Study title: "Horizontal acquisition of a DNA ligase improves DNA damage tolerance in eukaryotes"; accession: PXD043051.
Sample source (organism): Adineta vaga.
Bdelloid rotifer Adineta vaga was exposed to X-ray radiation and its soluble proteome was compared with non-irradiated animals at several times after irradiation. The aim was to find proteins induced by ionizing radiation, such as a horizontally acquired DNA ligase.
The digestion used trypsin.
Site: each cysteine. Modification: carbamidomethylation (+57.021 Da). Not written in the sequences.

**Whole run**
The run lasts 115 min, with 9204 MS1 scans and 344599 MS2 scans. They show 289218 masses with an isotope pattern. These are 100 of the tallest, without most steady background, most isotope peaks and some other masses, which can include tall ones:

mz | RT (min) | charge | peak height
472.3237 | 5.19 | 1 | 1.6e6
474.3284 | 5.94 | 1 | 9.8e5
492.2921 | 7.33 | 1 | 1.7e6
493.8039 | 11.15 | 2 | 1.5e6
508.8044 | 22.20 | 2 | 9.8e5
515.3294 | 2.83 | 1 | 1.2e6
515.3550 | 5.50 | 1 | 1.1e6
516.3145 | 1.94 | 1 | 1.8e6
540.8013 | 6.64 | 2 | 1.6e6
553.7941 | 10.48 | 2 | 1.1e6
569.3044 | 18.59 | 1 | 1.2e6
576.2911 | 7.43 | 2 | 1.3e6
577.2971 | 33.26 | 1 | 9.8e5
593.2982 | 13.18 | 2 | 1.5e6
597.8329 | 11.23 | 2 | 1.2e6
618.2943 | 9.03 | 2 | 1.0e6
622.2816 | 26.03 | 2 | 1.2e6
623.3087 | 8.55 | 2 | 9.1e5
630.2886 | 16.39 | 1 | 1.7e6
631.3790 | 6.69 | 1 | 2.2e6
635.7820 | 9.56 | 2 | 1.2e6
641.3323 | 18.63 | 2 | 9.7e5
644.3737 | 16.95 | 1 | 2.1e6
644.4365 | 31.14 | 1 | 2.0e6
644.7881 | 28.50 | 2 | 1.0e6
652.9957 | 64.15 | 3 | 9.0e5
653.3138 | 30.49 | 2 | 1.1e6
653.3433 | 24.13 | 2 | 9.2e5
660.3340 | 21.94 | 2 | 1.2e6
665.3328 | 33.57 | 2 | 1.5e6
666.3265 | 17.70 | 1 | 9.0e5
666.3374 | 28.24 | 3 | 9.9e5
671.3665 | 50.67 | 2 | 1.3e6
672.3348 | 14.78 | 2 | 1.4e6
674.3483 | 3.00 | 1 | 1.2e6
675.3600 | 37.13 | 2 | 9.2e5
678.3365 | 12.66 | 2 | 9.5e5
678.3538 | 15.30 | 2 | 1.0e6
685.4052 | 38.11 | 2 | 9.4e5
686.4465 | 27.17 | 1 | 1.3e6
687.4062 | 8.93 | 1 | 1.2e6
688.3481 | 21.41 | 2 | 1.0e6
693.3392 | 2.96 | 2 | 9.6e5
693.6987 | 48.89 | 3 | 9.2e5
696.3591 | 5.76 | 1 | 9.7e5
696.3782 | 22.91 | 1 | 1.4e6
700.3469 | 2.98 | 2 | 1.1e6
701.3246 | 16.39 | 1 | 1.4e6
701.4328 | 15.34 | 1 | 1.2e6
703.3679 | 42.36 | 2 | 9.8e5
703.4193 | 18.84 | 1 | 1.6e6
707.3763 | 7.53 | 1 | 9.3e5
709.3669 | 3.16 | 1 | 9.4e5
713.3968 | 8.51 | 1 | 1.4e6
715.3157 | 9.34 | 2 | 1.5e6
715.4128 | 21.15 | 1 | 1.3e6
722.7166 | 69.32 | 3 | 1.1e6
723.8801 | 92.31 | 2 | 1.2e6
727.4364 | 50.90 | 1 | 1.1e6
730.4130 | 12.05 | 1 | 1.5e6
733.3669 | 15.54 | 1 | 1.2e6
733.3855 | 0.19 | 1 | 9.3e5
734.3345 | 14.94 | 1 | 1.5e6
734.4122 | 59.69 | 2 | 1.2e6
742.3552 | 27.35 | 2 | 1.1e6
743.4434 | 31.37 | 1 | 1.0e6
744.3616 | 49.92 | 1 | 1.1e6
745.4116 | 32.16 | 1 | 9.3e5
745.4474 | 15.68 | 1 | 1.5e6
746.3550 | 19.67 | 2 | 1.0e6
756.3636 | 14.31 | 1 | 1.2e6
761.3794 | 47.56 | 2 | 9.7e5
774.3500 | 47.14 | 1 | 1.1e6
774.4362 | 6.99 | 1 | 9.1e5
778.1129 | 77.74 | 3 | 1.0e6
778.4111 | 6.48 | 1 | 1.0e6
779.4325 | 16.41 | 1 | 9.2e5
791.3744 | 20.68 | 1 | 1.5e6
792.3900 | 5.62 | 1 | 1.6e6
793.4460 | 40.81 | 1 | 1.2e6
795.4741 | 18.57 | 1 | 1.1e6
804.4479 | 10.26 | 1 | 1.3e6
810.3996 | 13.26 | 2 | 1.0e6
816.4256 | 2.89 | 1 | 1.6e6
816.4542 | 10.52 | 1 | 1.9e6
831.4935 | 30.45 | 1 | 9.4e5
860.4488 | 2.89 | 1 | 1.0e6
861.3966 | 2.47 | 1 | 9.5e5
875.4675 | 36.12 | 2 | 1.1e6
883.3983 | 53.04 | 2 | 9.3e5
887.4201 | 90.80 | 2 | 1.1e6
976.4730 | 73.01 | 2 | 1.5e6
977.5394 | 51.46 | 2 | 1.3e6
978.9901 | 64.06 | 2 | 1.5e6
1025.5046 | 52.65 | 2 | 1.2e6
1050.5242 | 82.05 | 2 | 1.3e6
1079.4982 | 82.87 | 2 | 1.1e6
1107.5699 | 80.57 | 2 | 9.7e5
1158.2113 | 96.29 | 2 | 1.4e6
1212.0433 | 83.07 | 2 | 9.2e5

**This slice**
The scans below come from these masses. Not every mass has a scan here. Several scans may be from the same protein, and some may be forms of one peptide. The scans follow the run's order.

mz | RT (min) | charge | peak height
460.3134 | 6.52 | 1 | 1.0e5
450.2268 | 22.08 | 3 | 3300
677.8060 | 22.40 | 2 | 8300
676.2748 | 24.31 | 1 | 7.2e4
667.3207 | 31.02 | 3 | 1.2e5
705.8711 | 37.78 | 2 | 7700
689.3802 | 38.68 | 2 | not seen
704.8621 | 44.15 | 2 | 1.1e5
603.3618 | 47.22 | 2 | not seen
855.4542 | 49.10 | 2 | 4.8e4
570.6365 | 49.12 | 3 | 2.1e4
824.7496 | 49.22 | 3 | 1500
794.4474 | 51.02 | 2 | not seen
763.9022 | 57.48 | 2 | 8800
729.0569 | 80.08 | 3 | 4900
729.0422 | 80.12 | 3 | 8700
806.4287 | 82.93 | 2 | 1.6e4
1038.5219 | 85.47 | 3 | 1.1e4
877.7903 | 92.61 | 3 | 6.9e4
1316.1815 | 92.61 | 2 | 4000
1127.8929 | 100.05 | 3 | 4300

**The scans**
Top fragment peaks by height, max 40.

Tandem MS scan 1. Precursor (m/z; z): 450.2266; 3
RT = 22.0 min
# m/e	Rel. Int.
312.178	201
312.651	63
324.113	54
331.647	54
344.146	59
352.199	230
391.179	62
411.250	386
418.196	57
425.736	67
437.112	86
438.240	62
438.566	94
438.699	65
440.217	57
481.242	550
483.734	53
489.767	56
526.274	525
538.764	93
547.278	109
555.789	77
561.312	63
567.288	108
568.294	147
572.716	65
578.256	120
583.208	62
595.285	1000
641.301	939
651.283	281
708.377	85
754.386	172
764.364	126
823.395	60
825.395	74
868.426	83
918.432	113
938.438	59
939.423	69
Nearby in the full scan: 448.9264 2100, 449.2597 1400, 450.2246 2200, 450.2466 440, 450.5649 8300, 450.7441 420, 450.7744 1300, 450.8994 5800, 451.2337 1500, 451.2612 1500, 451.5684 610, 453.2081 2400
Peak assignments: 312.178 = y2 +HR; 411.250 = y3 +V; 526.274 = y4 +D; 641.301 = y5 +D; 754.386 = y6 +I; 868.426 = y7 +N; 481.242 = b4; 595.285 = b5 +N; 708.377 = b6 +I; 823.395 = b7 +D; 352.199 = b3-H2O; 578.256 = b5-NH3; 567.288 = a5; 344.146 = internal IDD
Shortlist:
1. QLQE[-18.0106]NIDDVHR: 85%
Source protein: Protein bicaudal D (XAT740_LOCUS43598, A0A815XR34, Adineta ricciae)

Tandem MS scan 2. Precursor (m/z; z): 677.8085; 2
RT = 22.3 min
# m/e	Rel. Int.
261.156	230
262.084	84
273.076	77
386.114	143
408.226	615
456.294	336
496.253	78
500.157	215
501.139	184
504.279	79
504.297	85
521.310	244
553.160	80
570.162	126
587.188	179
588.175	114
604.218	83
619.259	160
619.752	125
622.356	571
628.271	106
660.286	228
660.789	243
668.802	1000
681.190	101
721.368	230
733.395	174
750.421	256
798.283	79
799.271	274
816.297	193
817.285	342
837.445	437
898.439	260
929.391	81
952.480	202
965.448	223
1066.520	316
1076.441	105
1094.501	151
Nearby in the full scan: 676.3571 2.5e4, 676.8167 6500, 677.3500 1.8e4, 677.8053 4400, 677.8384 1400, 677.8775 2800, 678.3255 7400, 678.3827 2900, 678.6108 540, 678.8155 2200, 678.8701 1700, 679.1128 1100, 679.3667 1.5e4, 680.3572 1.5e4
Peak assignments: 261.156 = y2 +NK; 408.226 = y3 +F; 521.310 = y4 +L; 622.356 = y5 +T; 750.421 = y6 +Q; 837.445 = y7 +S; 952.480 = y8 +D; 1066.520 = y9 +N; 504.279 = y4-NH3; 733.395 = y6-NH3; 386.114 = b3-NH3; 500.157 = b4-H2O; 501.139 = b4-NH3; 587.188 = b5-H2O; 588.175 = b5-NH3; 816.297 = b7-H2O; 817.285 = b7-NH3; 929.391 = b8-H2O; 1076.441 = b9-H2O; 668.802 = prec-H2O++
Shortlist:
1. QCNDSQTLFNK: 99%
Source protein: a variant or close relative of Protein bicaudal D (XAT740_LOCUS43598, A0A815XR34, Adineta ricciae)

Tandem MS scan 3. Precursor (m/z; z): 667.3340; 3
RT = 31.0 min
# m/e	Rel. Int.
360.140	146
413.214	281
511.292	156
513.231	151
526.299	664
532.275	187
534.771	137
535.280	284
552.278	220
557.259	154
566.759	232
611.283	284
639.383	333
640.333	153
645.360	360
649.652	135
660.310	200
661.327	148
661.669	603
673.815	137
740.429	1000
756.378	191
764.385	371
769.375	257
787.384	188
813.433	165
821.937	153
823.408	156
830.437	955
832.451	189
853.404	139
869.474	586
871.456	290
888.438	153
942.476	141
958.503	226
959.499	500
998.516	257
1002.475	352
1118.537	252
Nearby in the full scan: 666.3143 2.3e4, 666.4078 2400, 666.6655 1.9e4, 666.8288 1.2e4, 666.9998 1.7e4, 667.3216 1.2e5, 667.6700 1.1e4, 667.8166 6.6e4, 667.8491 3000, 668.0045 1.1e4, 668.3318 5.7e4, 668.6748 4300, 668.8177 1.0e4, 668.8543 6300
Peak assignments: 413.214 = y3 +HEK; 526.299 = y4 +L; 639.383 = y5 +L; 740.429 = y6 +T; 869.474 = y7 +E; 998.516 = y8 +E; 764.385 = y13++; 871.456 = y15++ +TL; 360.140 = b3 +EET; 787.384 = b7; 888.438 = b8 +T; 1002.475 = b9 +N; 640.333 = b6-H2O; 769.375 = b7-H2O; 557.259 = b10-H2O++; 661.327 = prec-H2O+++
Shortlist:
1. EETLKGETNEETLLHEK: 99%
Source protein: Protein bicaudal D (XAT740_LOCUS43598, A0A815XR34, Adineta ricciae)

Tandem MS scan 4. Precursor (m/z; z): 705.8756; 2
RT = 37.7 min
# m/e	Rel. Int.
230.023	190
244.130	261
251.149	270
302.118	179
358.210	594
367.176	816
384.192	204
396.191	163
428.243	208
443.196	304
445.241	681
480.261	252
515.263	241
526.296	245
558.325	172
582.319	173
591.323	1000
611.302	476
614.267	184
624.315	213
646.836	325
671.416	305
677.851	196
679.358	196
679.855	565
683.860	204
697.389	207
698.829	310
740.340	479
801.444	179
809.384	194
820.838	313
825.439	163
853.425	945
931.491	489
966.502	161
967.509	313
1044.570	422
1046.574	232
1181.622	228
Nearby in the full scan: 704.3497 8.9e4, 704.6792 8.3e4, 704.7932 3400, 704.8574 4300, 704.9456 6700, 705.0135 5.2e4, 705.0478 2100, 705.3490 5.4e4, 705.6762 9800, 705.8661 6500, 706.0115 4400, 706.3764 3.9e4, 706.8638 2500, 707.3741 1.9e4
Peak assignments: 358.210 = y3 +PNK; 445.241 = y4 +S; 558.325 = y5 +I; 671.416 = y6 +I; 1044.570 = y9 +MIE; 1181.622 = y10 +H; 591.323 = y10++; 367.176 = b3 +TQH; 611.302 = b5 +MI; 740.340 = b6 +E; 853.425 = b7 +I; 966.502 = b8 +I; 244.130 = y2-NH3; 582.319 = y10-H2O++; 646.836 = y11-NH3++; 624.315 = b11-NH3++
Shortlist:
1. TQHMIEIISPNK: 60%
2. TQHIMEIISPNK: 35%
The peaks leave doubt about the order of one residue pair.
Source protein: Protein bicaudal D (XAT740_LOCUS43598, A0A815XR34, Adineta ricciae), if the peptide is right

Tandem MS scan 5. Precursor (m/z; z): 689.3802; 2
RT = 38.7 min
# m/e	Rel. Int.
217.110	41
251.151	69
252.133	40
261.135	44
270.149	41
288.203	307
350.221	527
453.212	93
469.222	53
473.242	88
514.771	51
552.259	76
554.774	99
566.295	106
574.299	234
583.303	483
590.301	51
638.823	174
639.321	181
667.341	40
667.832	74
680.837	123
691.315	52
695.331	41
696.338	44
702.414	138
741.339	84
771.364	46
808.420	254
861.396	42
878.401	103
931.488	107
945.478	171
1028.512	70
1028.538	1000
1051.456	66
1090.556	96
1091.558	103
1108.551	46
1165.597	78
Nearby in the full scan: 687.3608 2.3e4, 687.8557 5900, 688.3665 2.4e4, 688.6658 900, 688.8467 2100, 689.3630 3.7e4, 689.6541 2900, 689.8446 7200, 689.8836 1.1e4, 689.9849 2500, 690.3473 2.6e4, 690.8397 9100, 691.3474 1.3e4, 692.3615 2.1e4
Peak assignments: 288.203 = y2 +IR; 702.414 = y6; 931.488 = y8 +ND; 1028.538 = y9 +P; 514.771 = y9++; 1165.597 = y10 +H; 583.303 = y10++; 350.221 = b3 +VIH; 1090.556 = b10; 574.299 = y10-H2O++; 251.151 = internal IH; 1091.558 = b10 M+1
Shortlist:
1. VIHPNDSIVDIR: 90%
Source protein: Uncharacterized protein (EDS130_LOCUS7397, A0A815GF85, Adineta ricciae)

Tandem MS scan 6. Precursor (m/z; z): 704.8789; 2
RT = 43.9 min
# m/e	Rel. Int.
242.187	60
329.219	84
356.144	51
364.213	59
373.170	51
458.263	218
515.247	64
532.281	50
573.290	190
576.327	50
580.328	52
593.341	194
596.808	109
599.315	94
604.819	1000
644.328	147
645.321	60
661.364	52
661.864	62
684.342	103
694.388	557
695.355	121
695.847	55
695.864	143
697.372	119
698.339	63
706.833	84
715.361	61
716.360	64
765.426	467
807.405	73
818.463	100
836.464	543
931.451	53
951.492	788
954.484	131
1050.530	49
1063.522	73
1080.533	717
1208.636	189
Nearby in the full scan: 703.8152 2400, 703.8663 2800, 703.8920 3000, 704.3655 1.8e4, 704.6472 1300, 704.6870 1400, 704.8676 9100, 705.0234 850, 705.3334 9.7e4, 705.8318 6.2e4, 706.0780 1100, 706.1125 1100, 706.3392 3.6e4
Peak assignments: 593.341 = y5; 694.388 = y6 +T; 765.426 = y7 +A; 836.464 = y8 +A; 951.492 = y9 +D; 1080.533 = y10 +E; 1208.636 = y11 +K; 604.819 = y11++; 661.364 = y12++ +L; 329.219 = b3 +SLK; 458.263 = b4 +E; 573.290 = b5 +D; 644.328 = b6 +A; 715.361 = b7 +A; 818.463 = y8-H2O; 1063.522 = y10-NH3; 698.339 = b7-NH3; 695.864 = prec-H2O++; 242.187 = internal LK; 373.170 = internal KED; 661.864 = y12++ M+1
Shortlist:
1. SLKEDAATFASLR: 99%
Source protein: Protein bicaudal D (XAT740_LOCUS43598, A0A815XR34, Adineta ricciae)

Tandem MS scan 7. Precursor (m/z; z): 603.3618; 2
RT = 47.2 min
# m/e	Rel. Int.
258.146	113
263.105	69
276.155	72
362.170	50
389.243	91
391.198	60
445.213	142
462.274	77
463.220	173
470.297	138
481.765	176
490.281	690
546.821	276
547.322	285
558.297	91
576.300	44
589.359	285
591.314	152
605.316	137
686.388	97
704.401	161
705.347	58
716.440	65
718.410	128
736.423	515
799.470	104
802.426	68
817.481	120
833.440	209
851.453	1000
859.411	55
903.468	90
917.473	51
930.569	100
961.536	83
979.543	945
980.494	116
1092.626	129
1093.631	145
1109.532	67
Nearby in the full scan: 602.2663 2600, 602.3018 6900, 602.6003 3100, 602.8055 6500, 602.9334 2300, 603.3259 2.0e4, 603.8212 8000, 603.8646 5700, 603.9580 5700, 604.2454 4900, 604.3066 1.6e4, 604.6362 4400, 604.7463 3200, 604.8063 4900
Peak assignments: 276.155 = y2 +EK; 389.243 = y3 +L; 490.281 = y4 +T; 589.359 = y5 +V; 736.423 = y6 +F; 851.453 = y7 +D; 979.543 = y8 +K; 1092.626 = y9 +L; 546.821 = y9++; 470.297 = b4; 716.440 = b6 +FV; 817.481 = b7 +T; 930.569 = b8 +L; 258.146 = y2-H2O; 718.410 = y6-H2O; 833.440 = y7-H2O; 961.536 = y8-H2O; 481.765 = y8-NH3++; 799.470 = b7-H2O; 263.105 = internal DF; 362.170 = internal DFV; 391.198 = internal KDF; 463.220 = internal DFVT; 547.322 = y9++ M+1; 1093.631 = y9 M+1
Shortlist:
1. LLKDFVTLEK: 99%
Source protein: Enoyl-[acyl-carrier-protein] reductase, mitochondrial (IZO911_LOCUS11018, A0A813Y6M2, Adineta steineri)

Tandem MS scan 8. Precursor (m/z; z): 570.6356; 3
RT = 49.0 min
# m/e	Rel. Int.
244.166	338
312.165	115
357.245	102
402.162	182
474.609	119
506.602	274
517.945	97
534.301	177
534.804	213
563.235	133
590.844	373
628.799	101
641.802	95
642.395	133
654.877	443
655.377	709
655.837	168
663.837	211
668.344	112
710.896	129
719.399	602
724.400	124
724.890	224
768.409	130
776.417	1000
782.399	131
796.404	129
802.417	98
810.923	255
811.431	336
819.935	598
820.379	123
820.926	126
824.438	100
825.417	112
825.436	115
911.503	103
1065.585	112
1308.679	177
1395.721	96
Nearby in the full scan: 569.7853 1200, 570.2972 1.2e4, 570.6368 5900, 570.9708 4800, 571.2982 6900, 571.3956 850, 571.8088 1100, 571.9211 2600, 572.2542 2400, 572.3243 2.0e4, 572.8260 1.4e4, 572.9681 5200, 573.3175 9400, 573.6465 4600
Peak assignments: 244.166 = y2 +PK; 357.245 = y3 +I; 642.395 = y5 +WV; 911.503 = y8 +PGD; 534.301 = y9++ +R; 590.844 = y10++ +L; 654.877 = y11++ +Q; 719.399 = y12++ +E; 776.417 = y13++ +N; 517.945 = y13+++; 819.935 = y14++ +S; 402.162 = b4; 782.399 = b14++; 710.896 = y12-NH3++; 810.923 = y14-H2O++; 811.431 = y14-NH3++; 668.344 = internal PGDWVI; 534.804 = y9++ M+1; 655.377 = y11++ M+1
Shortlist:
1. ASNEQLRPGDWVIPK: 99%
Source protein: Enoyl-[acyl-carrier-protein] reductase, mitochondrial (IZO911_LOCUS11018, A0A813Y6M2, Adineta steineri)

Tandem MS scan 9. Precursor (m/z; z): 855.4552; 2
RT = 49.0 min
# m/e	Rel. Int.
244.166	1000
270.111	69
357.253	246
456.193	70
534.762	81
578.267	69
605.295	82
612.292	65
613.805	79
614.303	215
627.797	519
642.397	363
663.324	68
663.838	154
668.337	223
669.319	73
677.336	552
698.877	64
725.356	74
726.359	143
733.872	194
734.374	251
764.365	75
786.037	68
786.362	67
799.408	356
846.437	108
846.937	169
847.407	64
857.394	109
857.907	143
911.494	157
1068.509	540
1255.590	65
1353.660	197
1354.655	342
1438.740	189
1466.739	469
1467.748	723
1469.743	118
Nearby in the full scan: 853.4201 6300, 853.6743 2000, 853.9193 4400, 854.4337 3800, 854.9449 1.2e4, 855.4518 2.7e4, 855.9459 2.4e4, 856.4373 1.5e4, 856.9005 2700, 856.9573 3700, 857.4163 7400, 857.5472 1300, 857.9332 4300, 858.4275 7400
The same neutral mass as scan 8, in a different charge state and at about the same time. The peaks in common include that scan's y2, y3, y5 and y8.
Peak assignments: 244.166 = y2 +PK; 357.253 = y3 +I; 642.397 = y5 +WV; 911.494 = y8 +PGD; 799.408 = b7; 1068.509 = b10 +PGD; 534.762 = b10++; 627.797 = b11++ +W; 1353.660 = b12 +V; 677.336 = b12++; 1466.739 = b13 +I; 733.872 = b13++; 668.337 = b12-H2O++; 725.356 = b13-NH3++; 1438.740 = a13; 846.437 = prec-H2O++; 846.937 = prec-NH3++; 270.111 = internal PGD; 734.374 = b13++ M+1; 1467.748 = b13 M+1
Shortlist:
1. ASNEQLRPGDWVIPK: 90%
Source protein: Enoyl-[acyl-carrier-protein] reductase, mitochondrial (IZO911_LOCUS11018, A0A813Y6M2, Adineta steineri)

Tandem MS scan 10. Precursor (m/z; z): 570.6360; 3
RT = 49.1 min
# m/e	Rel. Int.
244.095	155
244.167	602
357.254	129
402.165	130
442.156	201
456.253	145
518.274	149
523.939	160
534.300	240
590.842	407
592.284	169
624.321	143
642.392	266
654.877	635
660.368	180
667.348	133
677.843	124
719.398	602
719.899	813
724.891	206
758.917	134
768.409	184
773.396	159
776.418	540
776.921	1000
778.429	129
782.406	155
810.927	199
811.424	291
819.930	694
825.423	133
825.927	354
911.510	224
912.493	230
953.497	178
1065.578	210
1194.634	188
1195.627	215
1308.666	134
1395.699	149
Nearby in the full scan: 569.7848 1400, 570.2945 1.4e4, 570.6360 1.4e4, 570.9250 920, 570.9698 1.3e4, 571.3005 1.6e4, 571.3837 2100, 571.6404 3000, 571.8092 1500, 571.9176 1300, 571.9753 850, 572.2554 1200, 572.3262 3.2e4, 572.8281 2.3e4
The same precursor as scan 8 and at about the same time. The peaks in common include scan 8's y5, y8, y9++, y10++, y11++, y12++, y13++ and y14++.
Peak assignments: 244.167 = y2 +PK; 357.254 = y3 +I; 642.392 = y5 +WV; 911.510 = y8 +PGD; 456.253 = y8++; 534.300 = y9++ +R; 590.842 = y10++ +L; 654.877 = y11++ +Q; 719.398 = y12++ +E; 776.418 = y13++ +N; 819.930 = y14++ +S; 402.165 = b4; 953.497 = b9; 782.406 = b14++; 810.927 = y14-H2O++; 811.424 = y14-NH3++; 773.396 = b14-H2O++; 244.095 = internal NE; 719.899 = y12++ M+1; 776.921 = y13++ M+1
Shortlist:
1. ASNEQLRPGDWVIPK: 99%
Source protein: Enoyl-[acyl-carrier-protein] reductase, mitochondrial (IZO911_LOCUS11018, A0A813Y6M2, Adineta steineri)

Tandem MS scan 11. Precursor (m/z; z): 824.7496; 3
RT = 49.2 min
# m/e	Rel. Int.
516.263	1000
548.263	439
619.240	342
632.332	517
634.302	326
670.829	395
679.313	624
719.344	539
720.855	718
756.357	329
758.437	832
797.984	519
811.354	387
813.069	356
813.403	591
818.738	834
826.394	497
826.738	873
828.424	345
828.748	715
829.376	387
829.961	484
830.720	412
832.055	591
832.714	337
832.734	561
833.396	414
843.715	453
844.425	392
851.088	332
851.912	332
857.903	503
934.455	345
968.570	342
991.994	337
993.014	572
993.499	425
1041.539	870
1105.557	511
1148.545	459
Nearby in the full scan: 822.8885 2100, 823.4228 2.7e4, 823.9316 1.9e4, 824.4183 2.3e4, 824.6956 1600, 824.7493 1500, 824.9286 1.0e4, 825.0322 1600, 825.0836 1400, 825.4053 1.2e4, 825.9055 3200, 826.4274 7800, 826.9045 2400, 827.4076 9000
Peak assignments: 632.332 = y6; 934.455 = y9 +NTS; 516.263 = y10++ +P; 991.994 = y19++; 1041.539 = y20++ +V; 1105.557 = y21++ +Q; 758.437 = b6; 968.570 = b8 +PI; 720.855 = b13++; 818.738 = prec-NH3+++
Shortlist:
1. NFQVLRPIDGENGPNTSGTVAER with an M+1 precursor: 90%
Source protein: Poly [ADP-ribose] polymerase (XAT740_LOCUS21380, A0A814TB73, Adineta ricciae)

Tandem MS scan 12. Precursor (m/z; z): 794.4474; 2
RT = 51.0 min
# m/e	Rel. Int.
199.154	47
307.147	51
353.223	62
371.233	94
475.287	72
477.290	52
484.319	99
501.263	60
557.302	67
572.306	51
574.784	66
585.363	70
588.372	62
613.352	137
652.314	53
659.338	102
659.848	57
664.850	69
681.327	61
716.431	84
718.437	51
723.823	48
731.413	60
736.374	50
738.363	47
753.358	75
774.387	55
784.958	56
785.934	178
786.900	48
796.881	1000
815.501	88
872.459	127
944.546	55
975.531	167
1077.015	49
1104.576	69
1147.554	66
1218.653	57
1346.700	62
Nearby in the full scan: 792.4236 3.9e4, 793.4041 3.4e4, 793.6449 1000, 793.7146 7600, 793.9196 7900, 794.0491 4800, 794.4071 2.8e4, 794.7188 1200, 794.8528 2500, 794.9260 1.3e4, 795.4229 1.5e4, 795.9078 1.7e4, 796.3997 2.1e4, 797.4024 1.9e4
Peak assignments: 475.287 = y4; 588.372 = y5 +L; 716.431 = y6 +Q; 815.501 = y7 +V; 975.531 = y8 +C; 1104.576 = y9 +E; 1346.700 = y11 +EL; 371.233 = b3 +KLE; 484.319 = b4 +L; 613.352 = b5 +E; 872.459 = b7 +CV; 557.302 = b9++ +QL; 664.850 = b11++ +SQ; 353.223 = b3-H2O; 585.363 = a5; 785.934 = prec-NH3++
Shortlist:
1. KLELECVQLSQIK: 99%
Source protein: Protein bicaudal D (XAT740_LOCUS43598, A0A815XR34, Adineta ricciae)

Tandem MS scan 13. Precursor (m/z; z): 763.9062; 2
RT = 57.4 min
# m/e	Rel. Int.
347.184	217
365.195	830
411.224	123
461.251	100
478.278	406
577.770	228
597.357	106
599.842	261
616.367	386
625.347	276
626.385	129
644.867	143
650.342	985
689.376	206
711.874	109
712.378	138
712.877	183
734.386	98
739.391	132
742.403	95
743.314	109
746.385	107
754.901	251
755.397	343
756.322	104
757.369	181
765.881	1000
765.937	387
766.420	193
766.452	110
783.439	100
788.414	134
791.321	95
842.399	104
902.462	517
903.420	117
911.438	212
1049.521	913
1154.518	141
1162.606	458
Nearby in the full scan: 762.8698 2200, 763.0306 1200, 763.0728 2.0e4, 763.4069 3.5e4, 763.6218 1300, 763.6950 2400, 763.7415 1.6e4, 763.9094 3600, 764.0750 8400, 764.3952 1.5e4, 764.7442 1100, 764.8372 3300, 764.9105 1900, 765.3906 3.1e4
Peak assignments: 616.367 = y5; 788.414 = y7 +GD; 902.462 = y8 +N; 1049.521 = y9 +F; 1162.606 = y10 +L; 650.342 = y11++ +H; 365.195 = b3 +NLH; 478.278 = b4 +L; 625.347 = b5 +F; 739.391 = b6 +N; 911.438 = b8 +GD; 1154.518 = b10 +QD; 577.770 = b10++; 347.184 = b3-H2O; 461.251 = b4-NH3; 754.901 = prec-H2O++; 755.397 = prec-NH3++
Shortlist:
1. NLHLFNGDQDLLK: 99%
Source protein: Protein bicaudal D (XAT740_LOCUS43598, A0A815XR34, Adineta ricciae)

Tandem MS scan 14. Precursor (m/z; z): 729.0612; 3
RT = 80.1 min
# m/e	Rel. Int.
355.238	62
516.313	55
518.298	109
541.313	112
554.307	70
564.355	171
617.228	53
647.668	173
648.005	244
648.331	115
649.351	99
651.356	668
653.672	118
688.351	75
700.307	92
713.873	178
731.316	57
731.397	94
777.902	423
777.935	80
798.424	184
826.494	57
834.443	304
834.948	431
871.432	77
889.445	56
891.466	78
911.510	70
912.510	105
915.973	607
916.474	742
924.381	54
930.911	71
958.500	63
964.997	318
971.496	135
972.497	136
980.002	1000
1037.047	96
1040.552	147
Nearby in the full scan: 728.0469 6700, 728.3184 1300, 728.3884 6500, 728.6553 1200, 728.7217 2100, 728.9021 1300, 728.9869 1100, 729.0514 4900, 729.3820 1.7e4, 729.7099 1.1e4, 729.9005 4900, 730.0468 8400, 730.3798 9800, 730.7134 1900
Peak assignments: none
Shortlist: no reliable match

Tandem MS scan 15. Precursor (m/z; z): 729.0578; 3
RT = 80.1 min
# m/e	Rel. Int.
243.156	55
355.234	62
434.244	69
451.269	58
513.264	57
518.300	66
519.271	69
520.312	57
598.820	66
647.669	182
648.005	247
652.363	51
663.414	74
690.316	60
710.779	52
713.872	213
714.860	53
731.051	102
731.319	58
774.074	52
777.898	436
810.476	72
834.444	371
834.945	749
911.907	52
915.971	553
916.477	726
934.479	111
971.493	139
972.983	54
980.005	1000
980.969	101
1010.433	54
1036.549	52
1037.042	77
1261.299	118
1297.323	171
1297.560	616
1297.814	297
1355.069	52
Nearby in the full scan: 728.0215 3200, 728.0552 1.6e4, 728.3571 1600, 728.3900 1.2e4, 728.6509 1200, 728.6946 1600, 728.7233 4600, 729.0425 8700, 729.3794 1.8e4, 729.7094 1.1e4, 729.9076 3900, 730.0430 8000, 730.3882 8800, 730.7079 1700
Peak assignments: none
Shortlist: unknown

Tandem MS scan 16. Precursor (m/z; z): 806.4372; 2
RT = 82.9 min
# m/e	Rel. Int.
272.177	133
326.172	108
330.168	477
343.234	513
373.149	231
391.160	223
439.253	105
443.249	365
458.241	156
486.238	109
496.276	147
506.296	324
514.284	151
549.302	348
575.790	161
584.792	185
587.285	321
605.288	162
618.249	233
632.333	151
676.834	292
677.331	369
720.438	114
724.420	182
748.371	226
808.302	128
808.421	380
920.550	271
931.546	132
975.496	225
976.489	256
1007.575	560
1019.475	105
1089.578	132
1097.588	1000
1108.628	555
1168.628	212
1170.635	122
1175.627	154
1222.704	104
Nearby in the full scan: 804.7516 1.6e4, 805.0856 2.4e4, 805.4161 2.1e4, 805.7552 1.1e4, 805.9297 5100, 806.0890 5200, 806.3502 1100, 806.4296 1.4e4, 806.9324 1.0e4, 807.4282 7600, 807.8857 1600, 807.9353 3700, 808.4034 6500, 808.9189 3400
Peak assignments: 343.234 = y3 +PVK; 506.296 = y4 +Y; 720.438 = y6 +TL; 920.550 = y8 +LS; 1007.575 = y9 +S; 1108.628 = y10 +T; 391.160 = b3 +EFN; 605.288 = b5 +LT; 373.149 = b3-H2O; 486.238 = b4-H2O; 587.285 = b5-H2O
Shortlist:
1. EFNLTSLSTLYPVK: 99%
Source protein: Poly [ADP-ribose] polymerase (XAT740_LOCUS21380, A0A814TB73, Adineta ricciae)

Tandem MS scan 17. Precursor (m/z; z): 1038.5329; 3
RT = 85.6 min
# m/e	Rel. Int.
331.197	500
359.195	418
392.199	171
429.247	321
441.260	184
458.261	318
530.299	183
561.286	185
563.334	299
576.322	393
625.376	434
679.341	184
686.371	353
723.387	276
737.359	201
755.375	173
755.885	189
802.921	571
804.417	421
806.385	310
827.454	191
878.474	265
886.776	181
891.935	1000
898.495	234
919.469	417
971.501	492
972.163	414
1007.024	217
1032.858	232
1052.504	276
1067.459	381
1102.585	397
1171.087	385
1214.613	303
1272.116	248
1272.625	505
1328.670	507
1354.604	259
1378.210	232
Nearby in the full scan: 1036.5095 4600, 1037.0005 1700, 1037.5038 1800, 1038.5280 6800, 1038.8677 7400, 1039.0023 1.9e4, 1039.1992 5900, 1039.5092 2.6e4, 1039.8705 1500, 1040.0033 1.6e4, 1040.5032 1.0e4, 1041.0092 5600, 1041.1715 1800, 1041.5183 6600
Peak assignments: 625.376 = y5; 827.454 = y7 +MA; 898.495 = y8 +A; 1102.585 = y10 +GF; 802.921 = y14++; 1007.024 = y18++; 1171.087 = y22++; 1214.613 = y23++ +S; 1272.116 = y24++ +D; 1328.670 = y25++ +L; 1378.210 = y26++ +V; 359.195 = b4; 458.261 = b5 +V; 686.371 = b7 +LD; 755.375 = b16++; 331.197 = a4; 1032.858 = prec-NH3+++; 1272.625 = y24++ M+1
Shortlist:
1. TTGVVLDSGDGVTHAVPIYEGFAMAHSILR: 40%

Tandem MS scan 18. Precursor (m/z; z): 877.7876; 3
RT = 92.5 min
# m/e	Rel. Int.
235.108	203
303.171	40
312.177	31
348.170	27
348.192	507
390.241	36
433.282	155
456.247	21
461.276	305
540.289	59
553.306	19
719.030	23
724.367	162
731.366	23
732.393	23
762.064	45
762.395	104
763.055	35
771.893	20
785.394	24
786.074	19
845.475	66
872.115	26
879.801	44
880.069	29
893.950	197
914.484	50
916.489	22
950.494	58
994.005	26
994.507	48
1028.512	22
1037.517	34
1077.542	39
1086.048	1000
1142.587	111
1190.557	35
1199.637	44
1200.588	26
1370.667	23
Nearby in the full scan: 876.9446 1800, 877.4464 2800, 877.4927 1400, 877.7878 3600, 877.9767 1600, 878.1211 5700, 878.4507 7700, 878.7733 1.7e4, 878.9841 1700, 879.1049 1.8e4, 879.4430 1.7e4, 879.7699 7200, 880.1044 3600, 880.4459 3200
Peak assignments: 312.177 = y2 +HR; 540.289 = y4 +ID; 914.484 = y7 +FQV; 1370.667 = y12; 893.950 = y16++; 950.494 = y17++ +L; 994.005 = y18++ +S; 1037.517 = y19++ +S; 1086.048 = y20++ +P; 1142.587 = y21++ +L; 762.064 = y21+++; 235.108 = b2 +YA; 348.192 = b3 +L; 461.276 = b4 +L; 732.393 = b7 +PSS; 845.475 = b8 +L; 1028.512 = y19-H2O++; 1077.542 = y20-NH3++; 433.282 = a4; 872.115 = prec-NH3+++; 456.247 = internal QVID; 762.395 = y21+++ M+1; 994.507 = y18++ M+1
Shortlist:
1. YALLPSSLPATFGNEGVFQVIDHR: 99%
Source protein: Enoyl-[acyl-carrier-protein] reductase, mitochondrial (IZO911_LOCUS11018, A0A813Y6M2, Adineta steineri)

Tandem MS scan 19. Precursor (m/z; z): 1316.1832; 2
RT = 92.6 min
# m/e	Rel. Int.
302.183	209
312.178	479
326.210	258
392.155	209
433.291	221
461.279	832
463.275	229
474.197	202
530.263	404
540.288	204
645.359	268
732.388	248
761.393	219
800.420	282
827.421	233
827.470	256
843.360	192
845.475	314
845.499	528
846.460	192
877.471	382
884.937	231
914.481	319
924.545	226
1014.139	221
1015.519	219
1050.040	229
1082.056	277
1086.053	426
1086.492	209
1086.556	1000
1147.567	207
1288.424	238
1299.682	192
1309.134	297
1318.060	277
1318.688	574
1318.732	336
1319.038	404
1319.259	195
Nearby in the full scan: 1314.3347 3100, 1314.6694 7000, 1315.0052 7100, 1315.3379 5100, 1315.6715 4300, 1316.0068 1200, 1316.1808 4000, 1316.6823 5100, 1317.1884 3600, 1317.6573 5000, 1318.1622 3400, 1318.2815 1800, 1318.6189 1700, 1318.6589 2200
The same neutral mass as scan 18, at another charge and at about the same time. Recurring here: that scan's b4, b7, b8, y2, y4, y7 and y20++.
Peak assignments: 312.178 = y2 +HR; 540.288 = y4 +ID; 914.481 = y7 +FQV; 1086.053 = y20++; 461.279 = b4; 645.359 = b6 +PS; 732.388 = b7 +S; 845.475 = b8 +L; 1318.688 = b13; 884.937 = y16-H2O++; 827.470 = b8-H2O; 1086.556 = y20++ M+1
Shortlist:
1. YALLPSSLPATFGNEGVFQVIDHR: 90%
Source protein: Enoyl-[acyl-carrier-protein] reductase, mitochondrial (IZO911_LOCUS11018, A0A813Y6M2, Adineta steineri)

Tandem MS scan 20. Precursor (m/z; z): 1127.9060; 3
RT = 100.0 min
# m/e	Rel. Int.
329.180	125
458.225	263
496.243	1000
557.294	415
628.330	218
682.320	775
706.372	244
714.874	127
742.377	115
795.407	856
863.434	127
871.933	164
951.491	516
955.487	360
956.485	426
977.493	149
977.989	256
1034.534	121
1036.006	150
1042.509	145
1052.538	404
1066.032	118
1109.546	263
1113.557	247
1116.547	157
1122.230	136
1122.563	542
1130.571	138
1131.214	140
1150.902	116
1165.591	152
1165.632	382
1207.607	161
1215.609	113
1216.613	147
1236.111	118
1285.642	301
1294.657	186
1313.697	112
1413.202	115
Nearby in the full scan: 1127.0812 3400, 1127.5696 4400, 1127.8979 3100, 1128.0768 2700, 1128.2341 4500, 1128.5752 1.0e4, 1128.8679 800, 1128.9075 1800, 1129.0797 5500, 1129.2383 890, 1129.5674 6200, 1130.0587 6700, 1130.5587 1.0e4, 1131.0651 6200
Peak assignments: 496.243 = y4; 682.320 = y5 +W; 795.407 = y6 +L; 951.491 = y8 +GV; 1052.538 = y9 +T; 1165.632 = y10 +L; 977.493 = y17++; 1413.202 = y26++; 329.180 = b3 +NTL; 458.225 = b4 +E; 557.294 = b5 +V; 628.330 = b6 +A; 742.377 = b7 +N; 955.487 = b9 +NV; 1042.509 = b10 +S; 1113.557 = b11 +A; 1034.534 = y9-H2O; 1122.230 = prec-NH3+++; 956.485 = b9 M+1; 977.989 = y17++ M+1
Shortlist:
1. NTLEVANNVSATTIEQGVNNFLTGVLWGYEK: 99%
Source protein: Uncharacterized protein (EDS130_LOCUS7397, A0A815GF85, Adineta ricciae)

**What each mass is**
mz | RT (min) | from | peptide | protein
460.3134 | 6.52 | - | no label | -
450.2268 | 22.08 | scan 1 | QLQE[-18.0106]NIDDVHR | Protein bicaudal D (A0A815XR34)
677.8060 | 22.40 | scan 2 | QCNDSQTLFNK | a variant or close relative of Protein bicaudal D (A0A815XR34)
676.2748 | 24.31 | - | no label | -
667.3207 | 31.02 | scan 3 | EETLKGETNEETLLHEK | Protein bicaudal D (A0A815XR34)
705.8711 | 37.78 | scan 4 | TQHMIEIISPNK (uncertain) | Protein bicaudal D (A0A815XR34), if the peptide is right
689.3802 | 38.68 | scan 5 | VIHPNDSIVDIR | Uncharacterized protein (A0A815GF85)
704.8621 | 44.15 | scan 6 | SLKEDAATFASLR | Protein bicaudal D (A0A815XR34)
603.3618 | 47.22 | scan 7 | LLKDFVTLEK | Enoyl-[acyl-carrier-protein] reductase, mitochondrial (A0A813Y6M2)
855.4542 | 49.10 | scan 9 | ASNEQLRPGDWVIPK | Enoyl-[acyl-carrier-protein] reductase, mitochondrial (A0A813Y6M2)
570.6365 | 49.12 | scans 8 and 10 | ASNEQLRPGDWVIPK | Enoyl-[acyl-carrier-protein] reductase, mitochondrial (A0A813Y6M2)
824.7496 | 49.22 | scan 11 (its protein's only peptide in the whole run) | NFQVLRPIDGENGPNTSGTVAER with an M+1 precursor | Poly [ADP-ribose] polymerase (A0A814TB73) (rests on one peptide)
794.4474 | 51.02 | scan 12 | KLELECVQLSQIK | Protein bicaudal D (A0A815XR34)
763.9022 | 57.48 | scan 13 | NLHLFNGDQDLLK | Protein bicaudal D (A0A815XR34)
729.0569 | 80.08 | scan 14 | no label | -
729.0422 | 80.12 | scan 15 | no label | -
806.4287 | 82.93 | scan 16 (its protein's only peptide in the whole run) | EFNLTSLSTLYPVK | Poly [ADP-ribose] polymerase (A0A814TB73) (rests on one peptide)
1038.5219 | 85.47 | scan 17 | TTGVVLDSGDGVTHAVPIYEGFAMAHSILR (only a guess) | -
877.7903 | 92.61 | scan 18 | YALLPSSLPATFGNEGVFQVIDHR | Enoyl-[acyl-carrier-protein] reductase, mitochondrial (A0A813Y6M2)
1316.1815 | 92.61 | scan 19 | YALLPSSLPATFGNEGVFQVIDHR | Enoyl-[acyl-carrier-protein] reductase, mitochondrial (A0A813Y6M2)
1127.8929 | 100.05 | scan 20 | NTLEVANNVSATTIEQGVNNFLTGVLWGYEK | Uncharacterized protein (A0A815GF85)

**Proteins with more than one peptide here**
- Scans 1, 2, 3, 6, 12 and 13: 6 peptides of Protein bicaudal D (XAT740_LOCUS43598, A0A815XR34, Adineta ricciae) or of its close relatives. Scan 4 may belong here too.
- Scans 5 and 20: 2 peptides of Uncharacterized protein (EDS130_LOCUS7397, A0A815GF85, Adineta ricciae). These scans cover residues 54-84 and 371-382 of its 455 residues.
- Scans 7, 8, 9, 10, 18 and 19: 3 peptides of Enoyl-[acyl-carrier-protein] reductase, mitochondrial (IZO911_LOCUS11018, A0A813Y6M2, Adineta steineri). These scans cover residues 79-117 and 160-169 of its 362 residues.
- Scans 11 and 16: 2 peptides of Poly [ADP-ribose] polymerase (XAT740_LOCUS21380, A0A814TB73, Adineta ricciae). These scans cover residues 1129-1142 and 1965-1987 of its 2194 residues.